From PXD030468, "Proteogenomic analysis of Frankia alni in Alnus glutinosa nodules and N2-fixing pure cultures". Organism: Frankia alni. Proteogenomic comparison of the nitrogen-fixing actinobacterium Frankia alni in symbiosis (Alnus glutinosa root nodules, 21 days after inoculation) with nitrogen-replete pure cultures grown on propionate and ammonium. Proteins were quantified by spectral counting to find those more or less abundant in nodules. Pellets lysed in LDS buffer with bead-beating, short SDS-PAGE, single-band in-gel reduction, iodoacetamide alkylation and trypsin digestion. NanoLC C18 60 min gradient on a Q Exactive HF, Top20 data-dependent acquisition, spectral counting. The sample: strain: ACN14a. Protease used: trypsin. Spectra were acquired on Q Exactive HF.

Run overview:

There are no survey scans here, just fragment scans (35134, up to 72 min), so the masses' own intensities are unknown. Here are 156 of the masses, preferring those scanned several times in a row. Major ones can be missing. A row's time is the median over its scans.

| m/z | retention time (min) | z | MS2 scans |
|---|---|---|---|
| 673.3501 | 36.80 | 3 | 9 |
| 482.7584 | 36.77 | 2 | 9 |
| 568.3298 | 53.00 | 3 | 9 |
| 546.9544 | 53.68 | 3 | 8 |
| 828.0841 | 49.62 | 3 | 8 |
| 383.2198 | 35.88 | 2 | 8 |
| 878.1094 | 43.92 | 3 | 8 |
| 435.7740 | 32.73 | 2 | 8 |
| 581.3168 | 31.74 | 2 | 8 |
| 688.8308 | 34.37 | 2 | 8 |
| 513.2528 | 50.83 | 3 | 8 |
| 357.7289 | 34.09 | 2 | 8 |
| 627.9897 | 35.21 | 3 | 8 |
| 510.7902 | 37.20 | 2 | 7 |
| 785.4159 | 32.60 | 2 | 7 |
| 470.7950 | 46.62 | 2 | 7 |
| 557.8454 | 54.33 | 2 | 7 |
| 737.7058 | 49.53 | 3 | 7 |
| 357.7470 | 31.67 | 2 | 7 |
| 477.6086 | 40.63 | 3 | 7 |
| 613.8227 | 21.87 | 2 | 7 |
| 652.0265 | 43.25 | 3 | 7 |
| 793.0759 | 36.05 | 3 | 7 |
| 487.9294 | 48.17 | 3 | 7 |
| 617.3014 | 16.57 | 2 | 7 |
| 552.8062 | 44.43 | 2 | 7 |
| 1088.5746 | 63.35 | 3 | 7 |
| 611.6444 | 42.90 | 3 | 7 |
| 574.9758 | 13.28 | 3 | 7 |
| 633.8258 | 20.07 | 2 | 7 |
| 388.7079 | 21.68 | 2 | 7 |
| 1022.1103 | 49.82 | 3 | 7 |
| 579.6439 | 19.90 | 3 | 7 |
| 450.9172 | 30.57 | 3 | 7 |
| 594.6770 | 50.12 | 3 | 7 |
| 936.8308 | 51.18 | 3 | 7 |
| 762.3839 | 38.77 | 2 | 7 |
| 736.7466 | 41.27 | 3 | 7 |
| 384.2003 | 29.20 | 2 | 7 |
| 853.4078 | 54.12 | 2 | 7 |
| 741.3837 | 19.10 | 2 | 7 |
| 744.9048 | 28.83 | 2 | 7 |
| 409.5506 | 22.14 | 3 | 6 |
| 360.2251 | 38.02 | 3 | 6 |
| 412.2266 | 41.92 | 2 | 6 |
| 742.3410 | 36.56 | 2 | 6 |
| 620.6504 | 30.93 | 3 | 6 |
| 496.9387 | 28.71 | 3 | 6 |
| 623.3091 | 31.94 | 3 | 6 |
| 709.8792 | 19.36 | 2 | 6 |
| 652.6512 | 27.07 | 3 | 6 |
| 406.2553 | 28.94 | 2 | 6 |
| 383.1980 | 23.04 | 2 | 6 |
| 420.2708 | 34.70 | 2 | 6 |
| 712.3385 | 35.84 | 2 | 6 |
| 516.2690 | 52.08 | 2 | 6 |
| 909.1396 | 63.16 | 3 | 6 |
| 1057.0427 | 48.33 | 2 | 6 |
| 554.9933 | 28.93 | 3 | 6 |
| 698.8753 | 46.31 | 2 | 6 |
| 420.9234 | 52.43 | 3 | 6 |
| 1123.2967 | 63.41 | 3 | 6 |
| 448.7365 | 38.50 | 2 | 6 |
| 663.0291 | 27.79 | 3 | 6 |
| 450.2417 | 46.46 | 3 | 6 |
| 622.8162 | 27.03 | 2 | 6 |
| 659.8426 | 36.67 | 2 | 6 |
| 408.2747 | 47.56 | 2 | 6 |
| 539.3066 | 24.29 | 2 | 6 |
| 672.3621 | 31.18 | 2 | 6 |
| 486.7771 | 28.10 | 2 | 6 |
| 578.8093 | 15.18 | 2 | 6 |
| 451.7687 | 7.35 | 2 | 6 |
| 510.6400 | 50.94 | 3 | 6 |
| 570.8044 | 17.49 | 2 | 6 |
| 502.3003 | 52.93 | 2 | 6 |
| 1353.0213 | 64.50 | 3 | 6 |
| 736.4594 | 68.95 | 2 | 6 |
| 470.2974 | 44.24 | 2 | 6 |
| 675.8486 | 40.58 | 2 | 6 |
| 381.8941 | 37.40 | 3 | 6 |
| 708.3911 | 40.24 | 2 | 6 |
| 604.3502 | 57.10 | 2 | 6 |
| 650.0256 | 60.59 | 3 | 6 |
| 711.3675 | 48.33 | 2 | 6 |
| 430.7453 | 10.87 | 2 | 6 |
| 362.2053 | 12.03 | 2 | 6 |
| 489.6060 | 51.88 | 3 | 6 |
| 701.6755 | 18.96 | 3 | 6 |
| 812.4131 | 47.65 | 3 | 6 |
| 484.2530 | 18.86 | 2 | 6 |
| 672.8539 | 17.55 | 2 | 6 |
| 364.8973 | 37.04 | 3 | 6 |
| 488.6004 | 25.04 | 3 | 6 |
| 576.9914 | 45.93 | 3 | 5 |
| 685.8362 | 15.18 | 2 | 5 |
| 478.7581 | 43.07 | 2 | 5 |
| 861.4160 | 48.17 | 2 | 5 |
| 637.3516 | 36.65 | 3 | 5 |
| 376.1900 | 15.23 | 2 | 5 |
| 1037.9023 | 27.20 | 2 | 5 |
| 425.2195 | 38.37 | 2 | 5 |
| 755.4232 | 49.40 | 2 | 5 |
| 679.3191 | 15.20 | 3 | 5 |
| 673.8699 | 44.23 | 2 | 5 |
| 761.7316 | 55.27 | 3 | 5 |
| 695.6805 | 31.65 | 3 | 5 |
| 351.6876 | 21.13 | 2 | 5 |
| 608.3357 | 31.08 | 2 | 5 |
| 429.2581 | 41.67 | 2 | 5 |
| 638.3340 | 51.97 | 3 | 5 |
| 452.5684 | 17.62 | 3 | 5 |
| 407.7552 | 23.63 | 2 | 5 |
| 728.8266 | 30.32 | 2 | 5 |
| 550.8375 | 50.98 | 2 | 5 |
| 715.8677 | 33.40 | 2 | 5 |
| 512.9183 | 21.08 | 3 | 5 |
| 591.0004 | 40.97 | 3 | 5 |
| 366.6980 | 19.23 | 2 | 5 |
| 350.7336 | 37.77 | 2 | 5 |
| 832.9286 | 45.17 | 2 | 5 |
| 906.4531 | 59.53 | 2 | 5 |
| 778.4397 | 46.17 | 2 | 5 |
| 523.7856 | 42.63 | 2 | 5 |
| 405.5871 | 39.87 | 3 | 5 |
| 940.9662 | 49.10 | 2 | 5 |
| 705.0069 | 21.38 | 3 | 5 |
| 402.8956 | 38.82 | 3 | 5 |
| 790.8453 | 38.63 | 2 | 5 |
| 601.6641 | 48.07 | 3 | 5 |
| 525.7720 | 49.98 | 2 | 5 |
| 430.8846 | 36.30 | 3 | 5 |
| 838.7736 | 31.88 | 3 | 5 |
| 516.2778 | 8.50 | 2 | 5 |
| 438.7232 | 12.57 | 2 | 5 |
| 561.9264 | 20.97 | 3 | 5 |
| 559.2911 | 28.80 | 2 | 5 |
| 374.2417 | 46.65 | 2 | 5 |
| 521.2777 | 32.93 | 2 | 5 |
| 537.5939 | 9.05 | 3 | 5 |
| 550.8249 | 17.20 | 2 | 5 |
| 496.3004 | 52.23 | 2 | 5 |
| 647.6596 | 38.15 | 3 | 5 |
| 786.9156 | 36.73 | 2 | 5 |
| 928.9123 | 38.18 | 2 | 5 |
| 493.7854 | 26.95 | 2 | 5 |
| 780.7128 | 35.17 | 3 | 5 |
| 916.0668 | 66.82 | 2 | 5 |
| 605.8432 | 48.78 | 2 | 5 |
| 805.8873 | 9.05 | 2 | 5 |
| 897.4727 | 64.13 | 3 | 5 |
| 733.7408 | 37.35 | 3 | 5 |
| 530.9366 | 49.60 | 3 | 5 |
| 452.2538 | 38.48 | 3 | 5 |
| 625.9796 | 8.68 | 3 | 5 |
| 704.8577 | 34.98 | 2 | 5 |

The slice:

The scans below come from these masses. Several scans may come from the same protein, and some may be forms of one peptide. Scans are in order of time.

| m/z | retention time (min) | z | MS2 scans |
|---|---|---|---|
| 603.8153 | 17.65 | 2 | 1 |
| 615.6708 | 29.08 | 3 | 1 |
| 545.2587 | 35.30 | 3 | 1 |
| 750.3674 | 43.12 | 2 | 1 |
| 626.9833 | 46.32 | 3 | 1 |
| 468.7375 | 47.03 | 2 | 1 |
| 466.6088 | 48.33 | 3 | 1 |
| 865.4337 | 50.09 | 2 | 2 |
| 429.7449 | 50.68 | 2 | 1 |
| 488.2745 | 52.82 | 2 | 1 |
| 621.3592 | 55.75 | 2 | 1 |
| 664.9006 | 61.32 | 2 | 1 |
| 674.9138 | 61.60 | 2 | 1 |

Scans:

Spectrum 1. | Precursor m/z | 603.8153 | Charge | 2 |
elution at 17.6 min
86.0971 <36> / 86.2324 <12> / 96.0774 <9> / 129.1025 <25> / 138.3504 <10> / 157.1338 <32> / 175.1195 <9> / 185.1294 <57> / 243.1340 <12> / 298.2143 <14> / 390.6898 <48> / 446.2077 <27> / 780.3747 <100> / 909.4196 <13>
Explained peaks: 175.12 [y1 +R] | 780.37 [y7] | 390.69 [y7(2+)] | 909.42 [y8 +E] | 185.13 [b2 +AL] | 298.21 [b3 +L] | 446.21 [y8-H2O(2+)] | 157.13 [a2] | 243.13 [int(LE)] | 86.10 [imm L/I]
Assignment: ALLEPGHEGQR
Probability correct: 90%
From: Hydroxylase (FRAAL4824, Q0RGC3)

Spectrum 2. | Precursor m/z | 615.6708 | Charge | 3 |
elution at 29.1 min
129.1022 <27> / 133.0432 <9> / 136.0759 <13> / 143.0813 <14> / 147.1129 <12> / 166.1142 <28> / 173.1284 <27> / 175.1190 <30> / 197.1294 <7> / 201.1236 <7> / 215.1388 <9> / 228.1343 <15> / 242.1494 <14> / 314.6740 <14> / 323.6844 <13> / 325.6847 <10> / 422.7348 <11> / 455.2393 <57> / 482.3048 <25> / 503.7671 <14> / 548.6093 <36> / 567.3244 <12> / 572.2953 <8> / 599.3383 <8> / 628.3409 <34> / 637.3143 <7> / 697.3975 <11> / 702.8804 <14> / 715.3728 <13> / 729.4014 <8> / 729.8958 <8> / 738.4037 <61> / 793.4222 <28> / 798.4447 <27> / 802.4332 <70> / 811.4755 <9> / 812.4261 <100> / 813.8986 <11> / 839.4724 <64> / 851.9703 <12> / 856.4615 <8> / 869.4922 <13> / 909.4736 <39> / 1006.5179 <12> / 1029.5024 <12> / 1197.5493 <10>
Explained peaks: 175.12 [y1 +R] | 628.34 [y5] | 314.67 [y5(2+)] | 715.37 [y6 +S] | 812.43 [y7 +P] | 909.47 [y8 +P] | 455.24 [y8(2+)] | 1006.52 [y9 +P] | 503.77 [y9(2+)] | 702.88 [y12(2+) +LRE] | 738.40 [y13(2+) +A] | 802.43 [y14(2+) +Q] | 851.97 [y15(2+) +V] | 143.08 [b2 +AA] | 242.15 [b3 +V] | 839.47 [b8] | 729.40 [y13-H2O(2+)] | 729.90 [y13-NH3(2+)] | 793.42 [y14-H2O(2+)] | 811.48 [a8] | 228.13 [int(VQ)]
Assignment: AAVQALREPPPSPEQVR
Probability correct: 99%
From: Peptide deformylase (def, Q0RM09)

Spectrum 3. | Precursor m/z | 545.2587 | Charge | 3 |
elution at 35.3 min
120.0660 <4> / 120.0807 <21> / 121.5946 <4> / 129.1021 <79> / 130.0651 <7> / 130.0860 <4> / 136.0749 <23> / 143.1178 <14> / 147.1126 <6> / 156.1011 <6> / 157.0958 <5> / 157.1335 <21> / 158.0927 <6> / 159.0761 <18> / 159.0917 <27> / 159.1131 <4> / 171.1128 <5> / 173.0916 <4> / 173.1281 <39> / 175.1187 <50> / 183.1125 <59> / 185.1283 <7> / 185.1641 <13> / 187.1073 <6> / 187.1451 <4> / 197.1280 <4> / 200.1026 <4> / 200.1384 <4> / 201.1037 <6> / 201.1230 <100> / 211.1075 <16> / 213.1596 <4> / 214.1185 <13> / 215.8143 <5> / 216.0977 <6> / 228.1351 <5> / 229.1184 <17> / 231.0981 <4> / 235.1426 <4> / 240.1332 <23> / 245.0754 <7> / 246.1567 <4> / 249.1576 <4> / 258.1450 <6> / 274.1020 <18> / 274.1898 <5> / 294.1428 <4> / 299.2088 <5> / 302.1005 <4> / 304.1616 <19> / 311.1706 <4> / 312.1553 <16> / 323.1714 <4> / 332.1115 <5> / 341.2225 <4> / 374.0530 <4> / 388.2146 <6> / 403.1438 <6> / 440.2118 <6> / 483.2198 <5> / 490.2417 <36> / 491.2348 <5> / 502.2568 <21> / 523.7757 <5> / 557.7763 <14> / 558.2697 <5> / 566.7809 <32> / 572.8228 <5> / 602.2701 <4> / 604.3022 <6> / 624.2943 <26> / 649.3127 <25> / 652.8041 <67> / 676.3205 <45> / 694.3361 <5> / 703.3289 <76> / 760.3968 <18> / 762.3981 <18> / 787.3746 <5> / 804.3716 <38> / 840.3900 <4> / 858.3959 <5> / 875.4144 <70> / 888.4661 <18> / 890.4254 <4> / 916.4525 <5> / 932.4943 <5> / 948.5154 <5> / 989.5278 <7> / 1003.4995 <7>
Explained peaks: 175.12 [y1 +R] | 304.16 [y2 +E] | 490.24 [y3 +W] | 676.32 [y4 +W] | 804.37 [y5 +Q] | 875.41 [y6 +A] | 502.26 [y7(2+) +K] | 566.78 [y8(2+) +E] | 624.29 [y9(2+) +D] | 652.80 [y10(2+) +G] | 703.33 [y11(2+) +T] | 229.12 [b2 +EV] | 158.09 [y1-NH3] | 858.40 [y6-NH3] | 557.78 [y8-H2O(2+)] | 558.27 [y8-NH3(2+)] | 211.11 [b2-H2O] | 312.16 [b3-H2O] | 201.12 [a2] | 159.08 [int(TG)] | 200.10 [int(AQ)] | 200.14 [int(KA)] | 240.13 [int(EK-H2O)] | 245.08 [int(DE)] | 258.15 [int(EK)] | 274.10 [int(TGD)] | 302.10 [int(GDE)] | 403.14 [int(TGDE)] | 159.09 [imm W]
Assignment: EVTGDEKAQWWER
Probability correct: 99%
From: Nitroreductase (FRAAL1613, Q0RQA8)

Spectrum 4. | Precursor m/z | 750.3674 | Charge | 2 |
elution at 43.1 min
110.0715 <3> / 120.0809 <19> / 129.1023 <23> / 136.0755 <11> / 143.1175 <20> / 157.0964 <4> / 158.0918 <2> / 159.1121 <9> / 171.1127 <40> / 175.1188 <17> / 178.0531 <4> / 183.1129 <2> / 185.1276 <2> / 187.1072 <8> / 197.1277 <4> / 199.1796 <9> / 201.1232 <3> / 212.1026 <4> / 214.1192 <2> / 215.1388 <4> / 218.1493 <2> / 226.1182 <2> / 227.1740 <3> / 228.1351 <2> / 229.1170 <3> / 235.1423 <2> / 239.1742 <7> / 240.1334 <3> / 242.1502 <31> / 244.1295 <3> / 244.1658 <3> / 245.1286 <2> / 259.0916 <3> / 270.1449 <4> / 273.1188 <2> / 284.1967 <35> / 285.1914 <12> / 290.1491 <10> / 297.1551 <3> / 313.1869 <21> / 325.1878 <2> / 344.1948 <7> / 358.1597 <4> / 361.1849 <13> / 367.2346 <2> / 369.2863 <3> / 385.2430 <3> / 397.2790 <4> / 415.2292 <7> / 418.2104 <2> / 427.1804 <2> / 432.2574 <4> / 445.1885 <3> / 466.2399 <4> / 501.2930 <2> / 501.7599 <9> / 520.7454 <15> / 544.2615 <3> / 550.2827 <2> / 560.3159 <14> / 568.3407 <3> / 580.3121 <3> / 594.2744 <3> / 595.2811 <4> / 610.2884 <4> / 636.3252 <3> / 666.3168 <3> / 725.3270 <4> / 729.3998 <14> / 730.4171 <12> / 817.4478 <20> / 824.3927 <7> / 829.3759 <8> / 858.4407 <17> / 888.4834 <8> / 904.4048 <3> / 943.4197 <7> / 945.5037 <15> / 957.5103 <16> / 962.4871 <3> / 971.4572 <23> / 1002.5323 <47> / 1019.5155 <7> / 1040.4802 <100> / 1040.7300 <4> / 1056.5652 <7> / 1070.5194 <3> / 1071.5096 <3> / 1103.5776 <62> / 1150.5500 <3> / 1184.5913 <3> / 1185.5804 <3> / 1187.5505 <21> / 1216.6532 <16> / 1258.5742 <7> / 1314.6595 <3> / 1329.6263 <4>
Explained peaks: 175.12 [y1 +R] | 466.24 [y3 +YQ] | 595.28 [y4 +E] | 666.32 [y5 +A] | 829.38 [y6 +Y] | 943.42 [y7 +N] | 1040.48 [y8 +P] | 520.75 [y8(2+)] | 1187.55 [y9 +F] | 594.27 [y9(2+)] | 1258.57 [y10 +A] | 1329.63 [y11 +A] | 171.11 [b2 +AV] | 242.15 [b3 +A] | 313.19 [b4 +A] | 158.09 [y1-NH3] | 143.12 [a2] | 285.19 [a4] | 290.15 [int(AAF)] | 120.08 [imm F] | 136.08 [imm Y]
Assignment: AVAAFPNYAEYQR
Probability correct: 99%
From: Nitroreductase (FRAAL1613, Q0RQA8)

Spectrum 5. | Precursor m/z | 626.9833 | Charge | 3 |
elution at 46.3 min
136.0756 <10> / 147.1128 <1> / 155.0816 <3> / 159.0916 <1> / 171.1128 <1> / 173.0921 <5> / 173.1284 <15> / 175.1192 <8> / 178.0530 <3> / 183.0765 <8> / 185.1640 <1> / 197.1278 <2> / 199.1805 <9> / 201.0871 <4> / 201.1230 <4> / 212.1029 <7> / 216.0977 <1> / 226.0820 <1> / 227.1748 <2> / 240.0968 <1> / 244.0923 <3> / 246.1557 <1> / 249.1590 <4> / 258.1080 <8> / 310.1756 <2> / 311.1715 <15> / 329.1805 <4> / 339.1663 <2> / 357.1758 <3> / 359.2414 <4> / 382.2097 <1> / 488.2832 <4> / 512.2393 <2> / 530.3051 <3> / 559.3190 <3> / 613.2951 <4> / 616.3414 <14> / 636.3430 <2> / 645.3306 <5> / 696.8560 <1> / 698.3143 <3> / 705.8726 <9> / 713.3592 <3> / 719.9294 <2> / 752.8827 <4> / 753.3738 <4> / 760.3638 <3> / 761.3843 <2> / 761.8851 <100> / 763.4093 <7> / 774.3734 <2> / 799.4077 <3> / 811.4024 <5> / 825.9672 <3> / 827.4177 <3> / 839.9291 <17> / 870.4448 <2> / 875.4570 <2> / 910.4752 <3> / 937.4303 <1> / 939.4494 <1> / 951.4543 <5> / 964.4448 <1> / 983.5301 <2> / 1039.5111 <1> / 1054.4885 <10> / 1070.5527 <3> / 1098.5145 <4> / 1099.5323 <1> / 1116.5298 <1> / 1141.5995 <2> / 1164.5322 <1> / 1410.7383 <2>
Explained peaks: 175.12 [y1 +R] | 246.16 [y2 +A] | 359.24 [y3 +L] | 488.28 [y4 +E] | 559.32 [y5 +A] | 616.34 [y6 +G] | 763.41 [y7 +F] | 382.21 [y7(2+)] | 910.48 [y8 +F] | 1039.51 [y9 +E] | 713.36 [y12(2+) +TRE] | 761.89 [y13(2+) +P] | 839.93 [y15(2+) +GV] | 875.46 [y16(2+) +A] | 201.09 [b2 +EA] | 258.11 [b3 +G] | 357.18 [b4 +V] | 1116.53 [b10] | 752.88 [y13-H2O(2+)] | 753.37 [y13-NH3(2+)] | 183.08 [b2-H2O] | 240.10 [b3-H2O] | 339.17 [b4-H2O] | 951.45 [b9-H2O] | 1098.51 [b10-H2O] | 173.09 [a2] | 329.18 [a4] | 197.13 [int(VP)] | 613.30 [int(PTREE)] | 760.36 [int(PTREEF)]
Assignment: EAGVPTREEFFGAELAR
Probability correct: 99%
From: NDP-hexose 3-C-methyltransferase protein (FRAAL6253, Q0RCE9)

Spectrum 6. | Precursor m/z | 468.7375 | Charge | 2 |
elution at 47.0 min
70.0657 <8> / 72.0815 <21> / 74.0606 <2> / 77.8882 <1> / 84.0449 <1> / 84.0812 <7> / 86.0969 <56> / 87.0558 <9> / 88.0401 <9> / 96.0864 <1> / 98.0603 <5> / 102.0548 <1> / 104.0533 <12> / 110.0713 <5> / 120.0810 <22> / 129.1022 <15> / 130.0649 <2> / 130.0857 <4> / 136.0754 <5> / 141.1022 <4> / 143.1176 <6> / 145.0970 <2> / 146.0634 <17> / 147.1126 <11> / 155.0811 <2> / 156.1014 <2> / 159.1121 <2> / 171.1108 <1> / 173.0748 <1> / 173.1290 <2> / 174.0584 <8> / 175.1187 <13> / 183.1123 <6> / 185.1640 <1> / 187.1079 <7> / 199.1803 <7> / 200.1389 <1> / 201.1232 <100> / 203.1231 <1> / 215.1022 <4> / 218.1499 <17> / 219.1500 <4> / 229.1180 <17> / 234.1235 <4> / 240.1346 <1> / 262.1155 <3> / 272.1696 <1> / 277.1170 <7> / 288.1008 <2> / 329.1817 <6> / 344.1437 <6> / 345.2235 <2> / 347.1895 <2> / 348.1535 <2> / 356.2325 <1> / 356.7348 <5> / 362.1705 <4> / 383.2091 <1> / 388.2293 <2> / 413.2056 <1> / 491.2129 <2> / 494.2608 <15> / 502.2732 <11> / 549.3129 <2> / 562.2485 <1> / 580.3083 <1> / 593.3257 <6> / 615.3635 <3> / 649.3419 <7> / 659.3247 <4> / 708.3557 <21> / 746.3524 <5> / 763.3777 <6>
Explained peaks: 147.11 [y1 +K] | 218.15 [y2 +A] | 347.19 [y3 +E] | 494.26 [y4 +F] | 593.33 [y5 +V] | 708.36 [y6 +D] | 229.12 [b2 +DL] | 344.14 [b3 +D] | 129.10 [y1-H2O] | 130.09 [y1-NH3] | 200.14 [y2-H2O] | 329.18 [y3-H2O] | 88.04 [a1] | 201.12 [a2] | 187.11 [int(DV-CO)] | 215.10 [int(DV)] | 277.12 [int(FE)] | 348.15 [int(FEA)] | 362.17 [int(DVF)] | 491.21 [int(DVFE)] | 72.08 [imm V] | 84.04 [imm E-H2O] | 84.08 [imm K-NH3] | 86.10 [imm L/I] | 102.05 [imm E] | 120.08 [imm F]
Assignment: DLDVFEAK
Probability correct: 99%
From: Pup--protein ligase (pafA, Q0RLT2)

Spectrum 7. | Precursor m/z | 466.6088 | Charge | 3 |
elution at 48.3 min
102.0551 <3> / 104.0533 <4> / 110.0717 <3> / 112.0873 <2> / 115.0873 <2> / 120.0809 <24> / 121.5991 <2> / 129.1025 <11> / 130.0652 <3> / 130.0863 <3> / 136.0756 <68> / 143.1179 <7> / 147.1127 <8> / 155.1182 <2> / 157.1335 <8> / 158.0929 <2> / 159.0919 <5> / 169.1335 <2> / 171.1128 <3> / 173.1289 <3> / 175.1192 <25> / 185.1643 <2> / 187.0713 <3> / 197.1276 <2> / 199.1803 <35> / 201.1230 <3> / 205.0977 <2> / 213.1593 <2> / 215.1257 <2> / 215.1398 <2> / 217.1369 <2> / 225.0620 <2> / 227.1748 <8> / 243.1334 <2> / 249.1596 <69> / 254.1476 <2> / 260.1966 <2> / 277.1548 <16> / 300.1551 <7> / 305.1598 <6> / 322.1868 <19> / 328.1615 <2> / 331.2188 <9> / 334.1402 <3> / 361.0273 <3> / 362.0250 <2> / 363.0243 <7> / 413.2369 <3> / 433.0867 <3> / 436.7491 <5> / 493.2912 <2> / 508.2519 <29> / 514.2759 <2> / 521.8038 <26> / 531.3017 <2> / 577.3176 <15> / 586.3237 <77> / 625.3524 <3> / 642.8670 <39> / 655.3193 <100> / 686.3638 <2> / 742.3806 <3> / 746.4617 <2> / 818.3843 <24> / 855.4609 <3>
Explained peaks: 175.12 [y1 +R] | 331.22 [y2 +R] | 531.30 [y4 +AE] | 436.75 [y7(2+) +LVE] | 493.29 [y8(2+) +L] | 521.80 [y9(2+) +G] | 586.32 [y10(2+) +E] | 642.87 [y11(2+) +L] | 227.17 [b2 +IL] | 413.24 [b4 +EG] | 158.09 [y1-NH3] | 514.28 [y4-NH3] | 742.38 [y6-NH3] | 855.46 [y7-NH3] | 577.32 [y10-H2O(2+)] | 199.18 [a2] | 300.16 [int(LEG)] | 102.06 [imm E] | 112.09 [imm R-NH3]
Assignment: ILEGLLVEAERR
Probability correct: 99%
From: Pup--protein ligase (pafA, Q0RLT2)

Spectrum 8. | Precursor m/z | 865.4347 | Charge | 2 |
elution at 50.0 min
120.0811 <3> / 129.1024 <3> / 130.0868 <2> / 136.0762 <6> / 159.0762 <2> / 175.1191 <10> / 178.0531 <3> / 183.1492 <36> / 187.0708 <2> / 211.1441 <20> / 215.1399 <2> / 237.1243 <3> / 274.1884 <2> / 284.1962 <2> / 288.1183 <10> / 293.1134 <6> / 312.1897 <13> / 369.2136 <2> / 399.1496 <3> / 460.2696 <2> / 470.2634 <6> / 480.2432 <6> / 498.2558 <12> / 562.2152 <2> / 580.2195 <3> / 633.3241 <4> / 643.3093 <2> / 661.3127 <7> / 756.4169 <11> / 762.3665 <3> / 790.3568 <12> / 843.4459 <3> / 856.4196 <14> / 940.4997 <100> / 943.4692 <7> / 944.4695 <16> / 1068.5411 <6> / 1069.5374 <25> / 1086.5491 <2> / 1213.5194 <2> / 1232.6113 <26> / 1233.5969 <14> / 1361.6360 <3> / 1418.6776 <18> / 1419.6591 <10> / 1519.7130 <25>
Explained peaks: 175.12 [y1 +R] | 274.19 [y2 +V] | 460.27 [y3 +W] | 756.42 [y6 +PAQ] | 843.45 [y7 +S] | 940.50 [y8 +P] | 1069.54 [y9 +E] | 1232.61 [y10 +Y] | 1361.64 [y11 +E] | 1418.68 [y12 +G] | 1519.71 [y13 +T] | 211.14 [b2 +PL] | 312.19 [b3 +T] | 369.21 [b4 +G] | 498.26 [b5 +E] | 661.31 [b6 +Y] | 790.36 [b7 +E] | 480.24 [b5-H2O] | 643.31 [b6-H2O] | 183.15 [a2] | 284.20 [a3] | 470.26 [a5] | 633.32 [a6] | 762.37 [a7] | 856.42 [parent-H2O(2+)] | 159.08 [int(TG)] | 187.07 [int(GE)] | 215.14 [int(LT)] | 288.12 [int(TGE)] | 293.11 [int(EY)] | 136.08 [imm Y]
Assignment: PLTGEYEPSPAQWVR
Probability correct: 99%
From: Nitroreductase (FRAAL1613, Q0RQA8)

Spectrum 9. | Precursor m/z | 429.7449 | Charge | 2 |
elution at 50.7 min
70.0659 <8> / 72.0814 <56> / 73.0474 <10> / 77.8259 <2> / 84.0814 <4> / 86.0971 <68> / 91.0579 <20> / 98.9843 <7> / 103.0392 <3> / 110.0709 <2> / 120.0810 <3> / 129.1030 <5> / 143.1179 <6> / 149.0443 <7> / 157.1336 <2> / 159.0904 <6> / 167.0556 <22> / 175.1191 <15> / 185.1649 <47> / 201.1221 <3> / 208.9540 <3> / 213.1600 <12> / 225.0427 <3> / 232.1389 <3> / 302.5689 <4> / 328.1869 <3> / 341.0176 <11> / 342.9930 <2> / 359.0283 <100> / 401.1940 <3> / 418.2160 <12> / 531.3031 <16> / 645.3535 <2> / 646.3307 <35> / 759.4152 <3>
Explained peaks: 175.12 [y1 +R] | 232.14 [y2 +G] | 418.22 [y3 +W] | 531.30 [y4 +L] | 646.33 [y5 +D] | 759.42 [y6 +L] | 213.16 [b2 +VL] | 328.19 [b3 +D] | 401.19 [y3-NH3] | 185.16 [a2] | 72.08 [imm V] | 86.10 [imm L/I] | 159.09 [imm W]
Assignment: VLDLWGR
Probability correct: 99%
From: Pup--protein ligase (pafA, Q0RLT2)

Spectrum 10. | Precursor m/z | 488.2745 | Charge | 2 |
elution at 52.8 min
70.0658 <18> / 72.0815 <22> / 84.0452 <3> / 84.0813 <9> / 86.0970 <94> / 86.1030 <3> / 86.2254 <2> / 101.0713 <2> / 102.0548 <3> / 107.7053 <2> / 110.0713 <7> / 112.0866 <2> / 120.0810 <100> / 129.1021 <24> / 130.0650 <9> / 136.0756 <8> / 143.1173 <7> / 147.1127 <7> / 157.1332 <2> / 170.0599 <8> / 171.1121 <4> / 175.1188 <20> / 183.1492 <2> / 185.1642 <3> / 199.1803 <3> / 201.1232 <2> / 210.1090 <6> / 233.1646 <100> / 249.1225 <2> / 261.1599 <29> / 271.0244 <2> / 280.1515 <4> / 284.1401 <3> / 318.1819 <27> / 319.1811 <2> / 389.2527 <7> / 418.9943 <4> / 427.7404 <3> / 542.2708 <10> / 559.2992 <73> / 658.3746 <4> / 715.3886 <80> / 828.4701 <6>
Explained peaks: 175.12 [y1 +R] | 559.30 [y4 +PWT] | 280.15 [y4(2+)] | 715.39 [y6 +GV] | 828.47 [y7 +I] | 261.16 [b2 +FI] | 318.18 [b3 +G] | 542.27 [y4-NH3] | 233.16 [a2] | 143.12 [int(IG-CO)] | 171.11 [int(IG)] | 284.14 [int(PW)] | 70.07 [imm P] | 72.08 [imm V] | 86.10 [imm L/I] | 112.09 [imm R-NH3] | 120.08 [imm F]
Assignment: FIGVPWTR
Probability correct: 95%
From: DUF3105 domain-containing protein (FRAAL1258, Q0RRA1)

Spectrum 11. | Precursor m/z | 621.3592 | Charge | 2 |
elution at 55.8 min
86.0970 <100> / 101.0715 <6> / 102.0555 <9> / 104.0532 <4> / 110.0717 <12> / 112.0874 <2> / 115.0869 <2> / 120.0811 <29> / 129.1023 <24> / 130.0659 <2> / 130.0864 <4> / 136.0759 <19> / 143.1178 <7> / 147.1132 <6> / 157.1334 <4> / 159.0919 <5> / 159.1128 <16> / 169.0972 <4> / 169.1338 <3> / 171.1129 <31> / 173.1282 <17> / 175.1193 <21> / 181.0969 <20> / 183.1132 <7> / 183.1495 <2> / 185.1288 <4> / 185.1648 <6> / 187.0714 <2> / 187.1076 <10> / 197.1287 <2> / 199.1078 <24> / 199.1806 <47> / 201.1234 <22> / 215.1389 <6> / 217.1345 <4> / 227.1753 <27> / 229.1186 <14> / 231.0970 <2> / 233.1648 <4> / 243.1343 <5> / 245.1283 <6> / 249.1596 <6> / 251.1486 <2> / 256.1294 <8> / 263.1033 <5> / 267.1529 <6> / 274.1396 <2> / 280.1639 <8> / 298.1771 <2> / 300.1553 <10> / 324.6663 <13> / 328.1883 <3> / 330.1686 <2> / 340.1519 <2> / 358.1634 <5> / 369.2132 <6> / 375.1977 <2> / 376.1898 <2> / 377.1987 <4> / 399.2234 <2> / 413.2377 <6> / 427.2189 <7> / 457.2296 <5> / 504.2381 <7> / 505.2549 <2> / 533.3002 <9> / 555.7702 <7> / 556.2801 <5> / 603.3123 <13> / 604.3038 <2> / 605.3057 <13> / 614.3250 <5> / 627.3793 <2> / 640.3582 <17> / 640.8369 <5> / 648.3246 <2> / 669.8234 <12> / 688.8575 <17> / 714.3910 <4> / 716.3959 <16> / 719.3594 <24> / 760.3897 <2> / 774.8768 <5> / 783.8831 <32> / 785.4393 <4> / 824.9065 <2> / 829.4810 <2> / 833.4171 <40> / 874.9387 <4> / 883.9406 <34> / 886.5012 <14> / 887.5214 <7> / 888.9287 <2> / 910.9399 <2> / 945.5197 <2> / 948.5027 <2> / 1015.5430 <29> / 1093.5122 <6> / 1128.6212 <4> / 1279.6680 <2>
Compared with scan 7, this peptide measures about 156.10 Da lighter. Shared peaks include that scan's b2, b4 and y1. Shifted by that mass: scan 7's y4 to 375.20 (y3 here).
Explained peaks: 175.12 [y1 +R] | 375.20 [y3 +AE] | 504.24 [y4 +E] | 603.31 [y5 +V] | 716.40 [y6 +L] | 829.48 [y7 +L] | 886.50 [y8 +G] | 1015.54 [y9 +E] | 1128.62 [y10 +L] | 227.18 [b2 +IL] | 413.24 [b4 +EG] | 199.18 [a2] | 300.16 [int(LEG)] | 86.10 [imm L/I] | 102.06 [imm E] | 112.09 [imm R-NH3]
Assignment: ILEGLLVEAER
Probability correct: 99%
From: Pup--protein ligase (pafA, Q0RLT2)

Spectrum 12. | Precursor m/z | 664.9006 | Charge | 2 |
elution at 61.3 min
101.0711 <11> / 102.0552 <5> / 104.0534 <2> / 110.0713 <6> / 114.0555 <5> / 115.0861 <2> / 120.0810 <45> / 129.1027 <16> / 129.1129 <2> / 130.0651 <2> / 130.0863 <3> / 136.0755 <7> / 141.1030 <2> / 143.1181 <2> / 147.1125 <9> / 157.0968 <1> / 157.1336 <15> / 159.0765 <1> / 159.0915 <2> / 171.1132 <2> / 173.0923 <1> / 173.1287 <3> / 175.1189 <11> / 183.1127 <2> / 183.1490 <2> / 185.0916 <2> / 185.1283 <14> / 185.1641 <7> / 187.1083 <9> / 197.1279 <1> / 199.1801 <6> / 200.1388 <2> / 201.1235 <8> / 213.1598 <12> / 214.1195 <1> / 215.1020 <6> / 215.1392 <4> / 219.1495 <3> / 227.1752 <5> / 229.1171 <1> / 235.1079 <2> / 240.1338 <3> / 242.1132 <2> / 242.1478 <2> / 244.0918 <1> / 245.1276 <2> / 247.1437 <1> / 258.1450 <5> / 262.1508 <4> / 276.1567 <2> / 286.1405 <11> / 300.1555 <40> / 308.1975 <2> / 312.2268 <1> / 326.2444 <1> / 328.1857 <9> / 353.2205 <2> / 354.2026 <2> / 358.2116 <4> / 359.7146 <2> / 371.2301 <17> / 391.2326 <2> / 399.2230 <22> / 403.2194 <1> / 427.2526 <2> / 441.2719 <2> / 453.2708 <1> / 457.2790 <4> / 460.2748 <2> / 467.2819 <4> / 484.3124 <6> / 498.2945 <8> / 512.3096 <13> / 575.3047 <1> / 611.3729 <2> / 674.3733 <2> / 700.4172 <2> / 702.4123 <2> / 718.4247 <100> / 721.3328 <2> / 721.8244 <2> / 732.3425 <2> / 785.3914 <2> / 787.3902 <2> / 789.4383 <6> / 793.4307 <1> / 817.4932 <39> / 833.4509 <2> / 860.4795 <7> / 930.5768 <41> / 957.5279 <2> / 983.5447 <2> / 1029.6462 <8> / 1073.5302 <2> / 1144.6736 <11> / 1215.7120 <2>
Explained peaks: 175.12 [y1 +R] | 262.15 [y2 +S] | 718.42 [y6] | 359.71 [y6(2+)] | 817.49 [y7 +V] | 930.58 [y8 +L] | 1029.65 [y9 +V] | 1144.67 [y10 +D] | 1215.71 [y11 +A] | 185.13 [b2 +LA] | 300.16 [b3 +D] | 399.22 [b4 +V] | 512.31 [b5 +L] | 611.37 [b6 +V] | 245.13 [y2-NH3] | 457.28 [y4-NH3] | 700.42 [y6-H2O] | 157.13 [a2] | 371.23 [a4] | 484.31 [a5] | 185.16 [int(VL-CO)] | 187.11 [int(VS)] | 197.13 [int(VP)] | 213.16 [int(VL)] | 215.10 [int(DV)] | 286.14 [int(ADV)] | 312.23 [int(VLV)] | 328.19 [int(DVL)] | 358.21 [int(PFL)] | 427.25 [int(DVLV)] | 120.08 [imm F] | 129.11 [imm R]
Assignment: LADVLVPFLVSR
Probability correct: 99%
From: Pup--protein ligase (pafA, Q0RLT2)

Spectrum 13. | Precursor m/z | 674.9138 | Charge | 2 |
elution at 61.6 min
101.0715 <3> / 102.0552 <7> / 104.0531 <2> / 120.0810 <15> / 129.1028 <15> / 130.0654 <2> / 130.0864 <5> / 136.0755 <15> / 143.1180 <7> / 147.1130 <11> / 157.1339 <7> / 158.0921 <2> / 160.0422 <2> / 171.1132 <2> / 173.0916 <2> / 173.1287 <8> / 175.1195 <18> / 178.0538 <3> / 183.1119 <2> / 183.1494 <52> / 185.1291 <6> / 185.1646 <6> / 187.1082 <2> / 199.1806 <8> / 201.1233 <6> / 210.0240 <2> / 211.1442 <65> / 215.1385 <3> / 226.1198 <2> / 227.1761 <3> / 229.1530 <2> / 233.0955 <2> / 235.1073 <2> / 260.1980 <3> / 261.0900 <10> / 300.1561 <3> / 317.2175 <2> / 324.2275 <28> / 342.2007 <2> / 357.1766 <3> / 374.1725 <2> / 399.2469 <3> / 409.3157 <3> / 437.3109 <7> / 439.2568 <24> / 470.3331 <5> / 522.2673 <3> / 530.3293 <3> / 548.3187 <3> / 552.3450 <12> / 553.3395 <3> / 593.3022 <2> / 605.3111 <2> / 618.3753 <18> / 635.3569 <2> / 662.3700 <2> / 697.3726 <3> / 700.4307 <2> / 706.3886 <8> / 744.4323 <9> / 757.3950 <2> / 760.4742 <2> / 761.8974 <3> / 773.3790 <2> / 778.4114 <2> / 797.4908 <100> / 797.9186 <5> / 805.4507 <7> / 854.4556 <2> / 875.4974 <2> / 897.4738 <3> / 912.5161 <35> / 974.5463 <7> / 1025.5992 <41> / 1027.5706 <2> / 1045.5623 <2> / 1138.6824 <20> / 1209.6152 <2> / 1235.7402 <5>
Explained peaks: 175.12 [y1 +R] | 530.33 [y4 +LLE] | 700.43 [y6 +AV] | 797.49 [y7 +P] | 399.25 [y7(2+)] | 912.52 [y8 +D] | 1025.60 [y9 +L] | 1138.68 [y10 +I] | 1235.74 [y11 +P] | 618.38 [y11(2+)] | 211.14 [b2 +LP] | 324.23 [b3 +I] | 437.31 [b4 +L] | 552.35 [b5 +D] | 158.09 [y1-NH3] | 183.15 [a2] | 409.32 [a4] | 143.12 [int(AV-CO)] | 171.11 [int(AV)] | 199.18 [int(IL-CO)] | 227.18 [int(IL)] | 342.20 [int(ILD)] | 439.26 [int(PILD)] | 102.06 [imm E]
Assignment: LPILDPAVLLER
Probability correct: 99%
From: NDP-hexose 3-C-methyltransferase protein (FRAAL6253, Q0RCE9)

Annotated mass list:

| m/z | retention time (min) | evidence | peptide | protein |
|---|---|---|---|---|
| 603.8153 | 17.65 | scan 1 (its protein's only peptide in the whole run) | ALLEPGHEGQR | Hydroxylase (Q0RGC3) (rests on one peptide) |
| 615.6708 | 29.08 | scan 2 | AAVQALREPPPSPEQVR | def |
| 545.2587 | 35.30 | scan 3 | EVTGDEKAQWWER | Nitroreductase (Q0RQA8) |
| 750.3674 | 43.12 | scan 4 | AVAAFPNYAEYQR | Nitroreductase (Q0RQA8) |
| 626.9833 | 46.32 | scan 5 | EAGVPTREEFFGAELAR | NDP-hexose 3-C-methyltransferase protein (Q0RCE9) |
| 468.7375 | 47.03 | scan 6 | DLDVFEAK | pafA |
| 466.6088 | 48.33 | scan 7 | ILEGLLVEAERR | pafA |
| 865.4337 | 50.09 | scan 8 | PLTGEYEPSPAQWVR | Nitroreductase (Q0RQA8) |
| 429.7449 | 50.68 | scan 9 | VLDLWGR | pafA |
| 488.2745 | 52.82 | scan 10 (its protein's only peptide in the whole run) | FIGVPWTR | DUF3105 domain-containing protein (Q0RRA1) (rests on one peptide) |
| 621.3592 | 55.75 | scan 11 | ILEGLLVEAER | pafA |
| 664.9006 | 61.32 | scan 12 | LADVLVPFLVSR | pafA |
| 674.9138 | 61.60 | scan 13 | LPILDPAVLLER | NDP-hexose 3-C-methyltransferase protein (Q0RCE9) |

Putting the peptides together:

- Scans 3, 4 and 8: 3 peptides of Nitroreductase (FRAAL1613, Q0RQA8). These scans cover residues 2-16 and 105-130 of its 146 residues.
- Scans 5 and 13: 2 peptides of NDP-hexose 3-C-methyltransferase protein (FRAAL6253, Q0RCE9). These scans cover residues 169-185 and 388-399 of its 439 residues.
- Scans 6, 7, 9, 11 and 12: 5 peptides of Pup--protein ligase (pafA, Q0RLT2). These scans cover residues 85-96, 137-148, 302-308 and 382-389 of its 452 residues.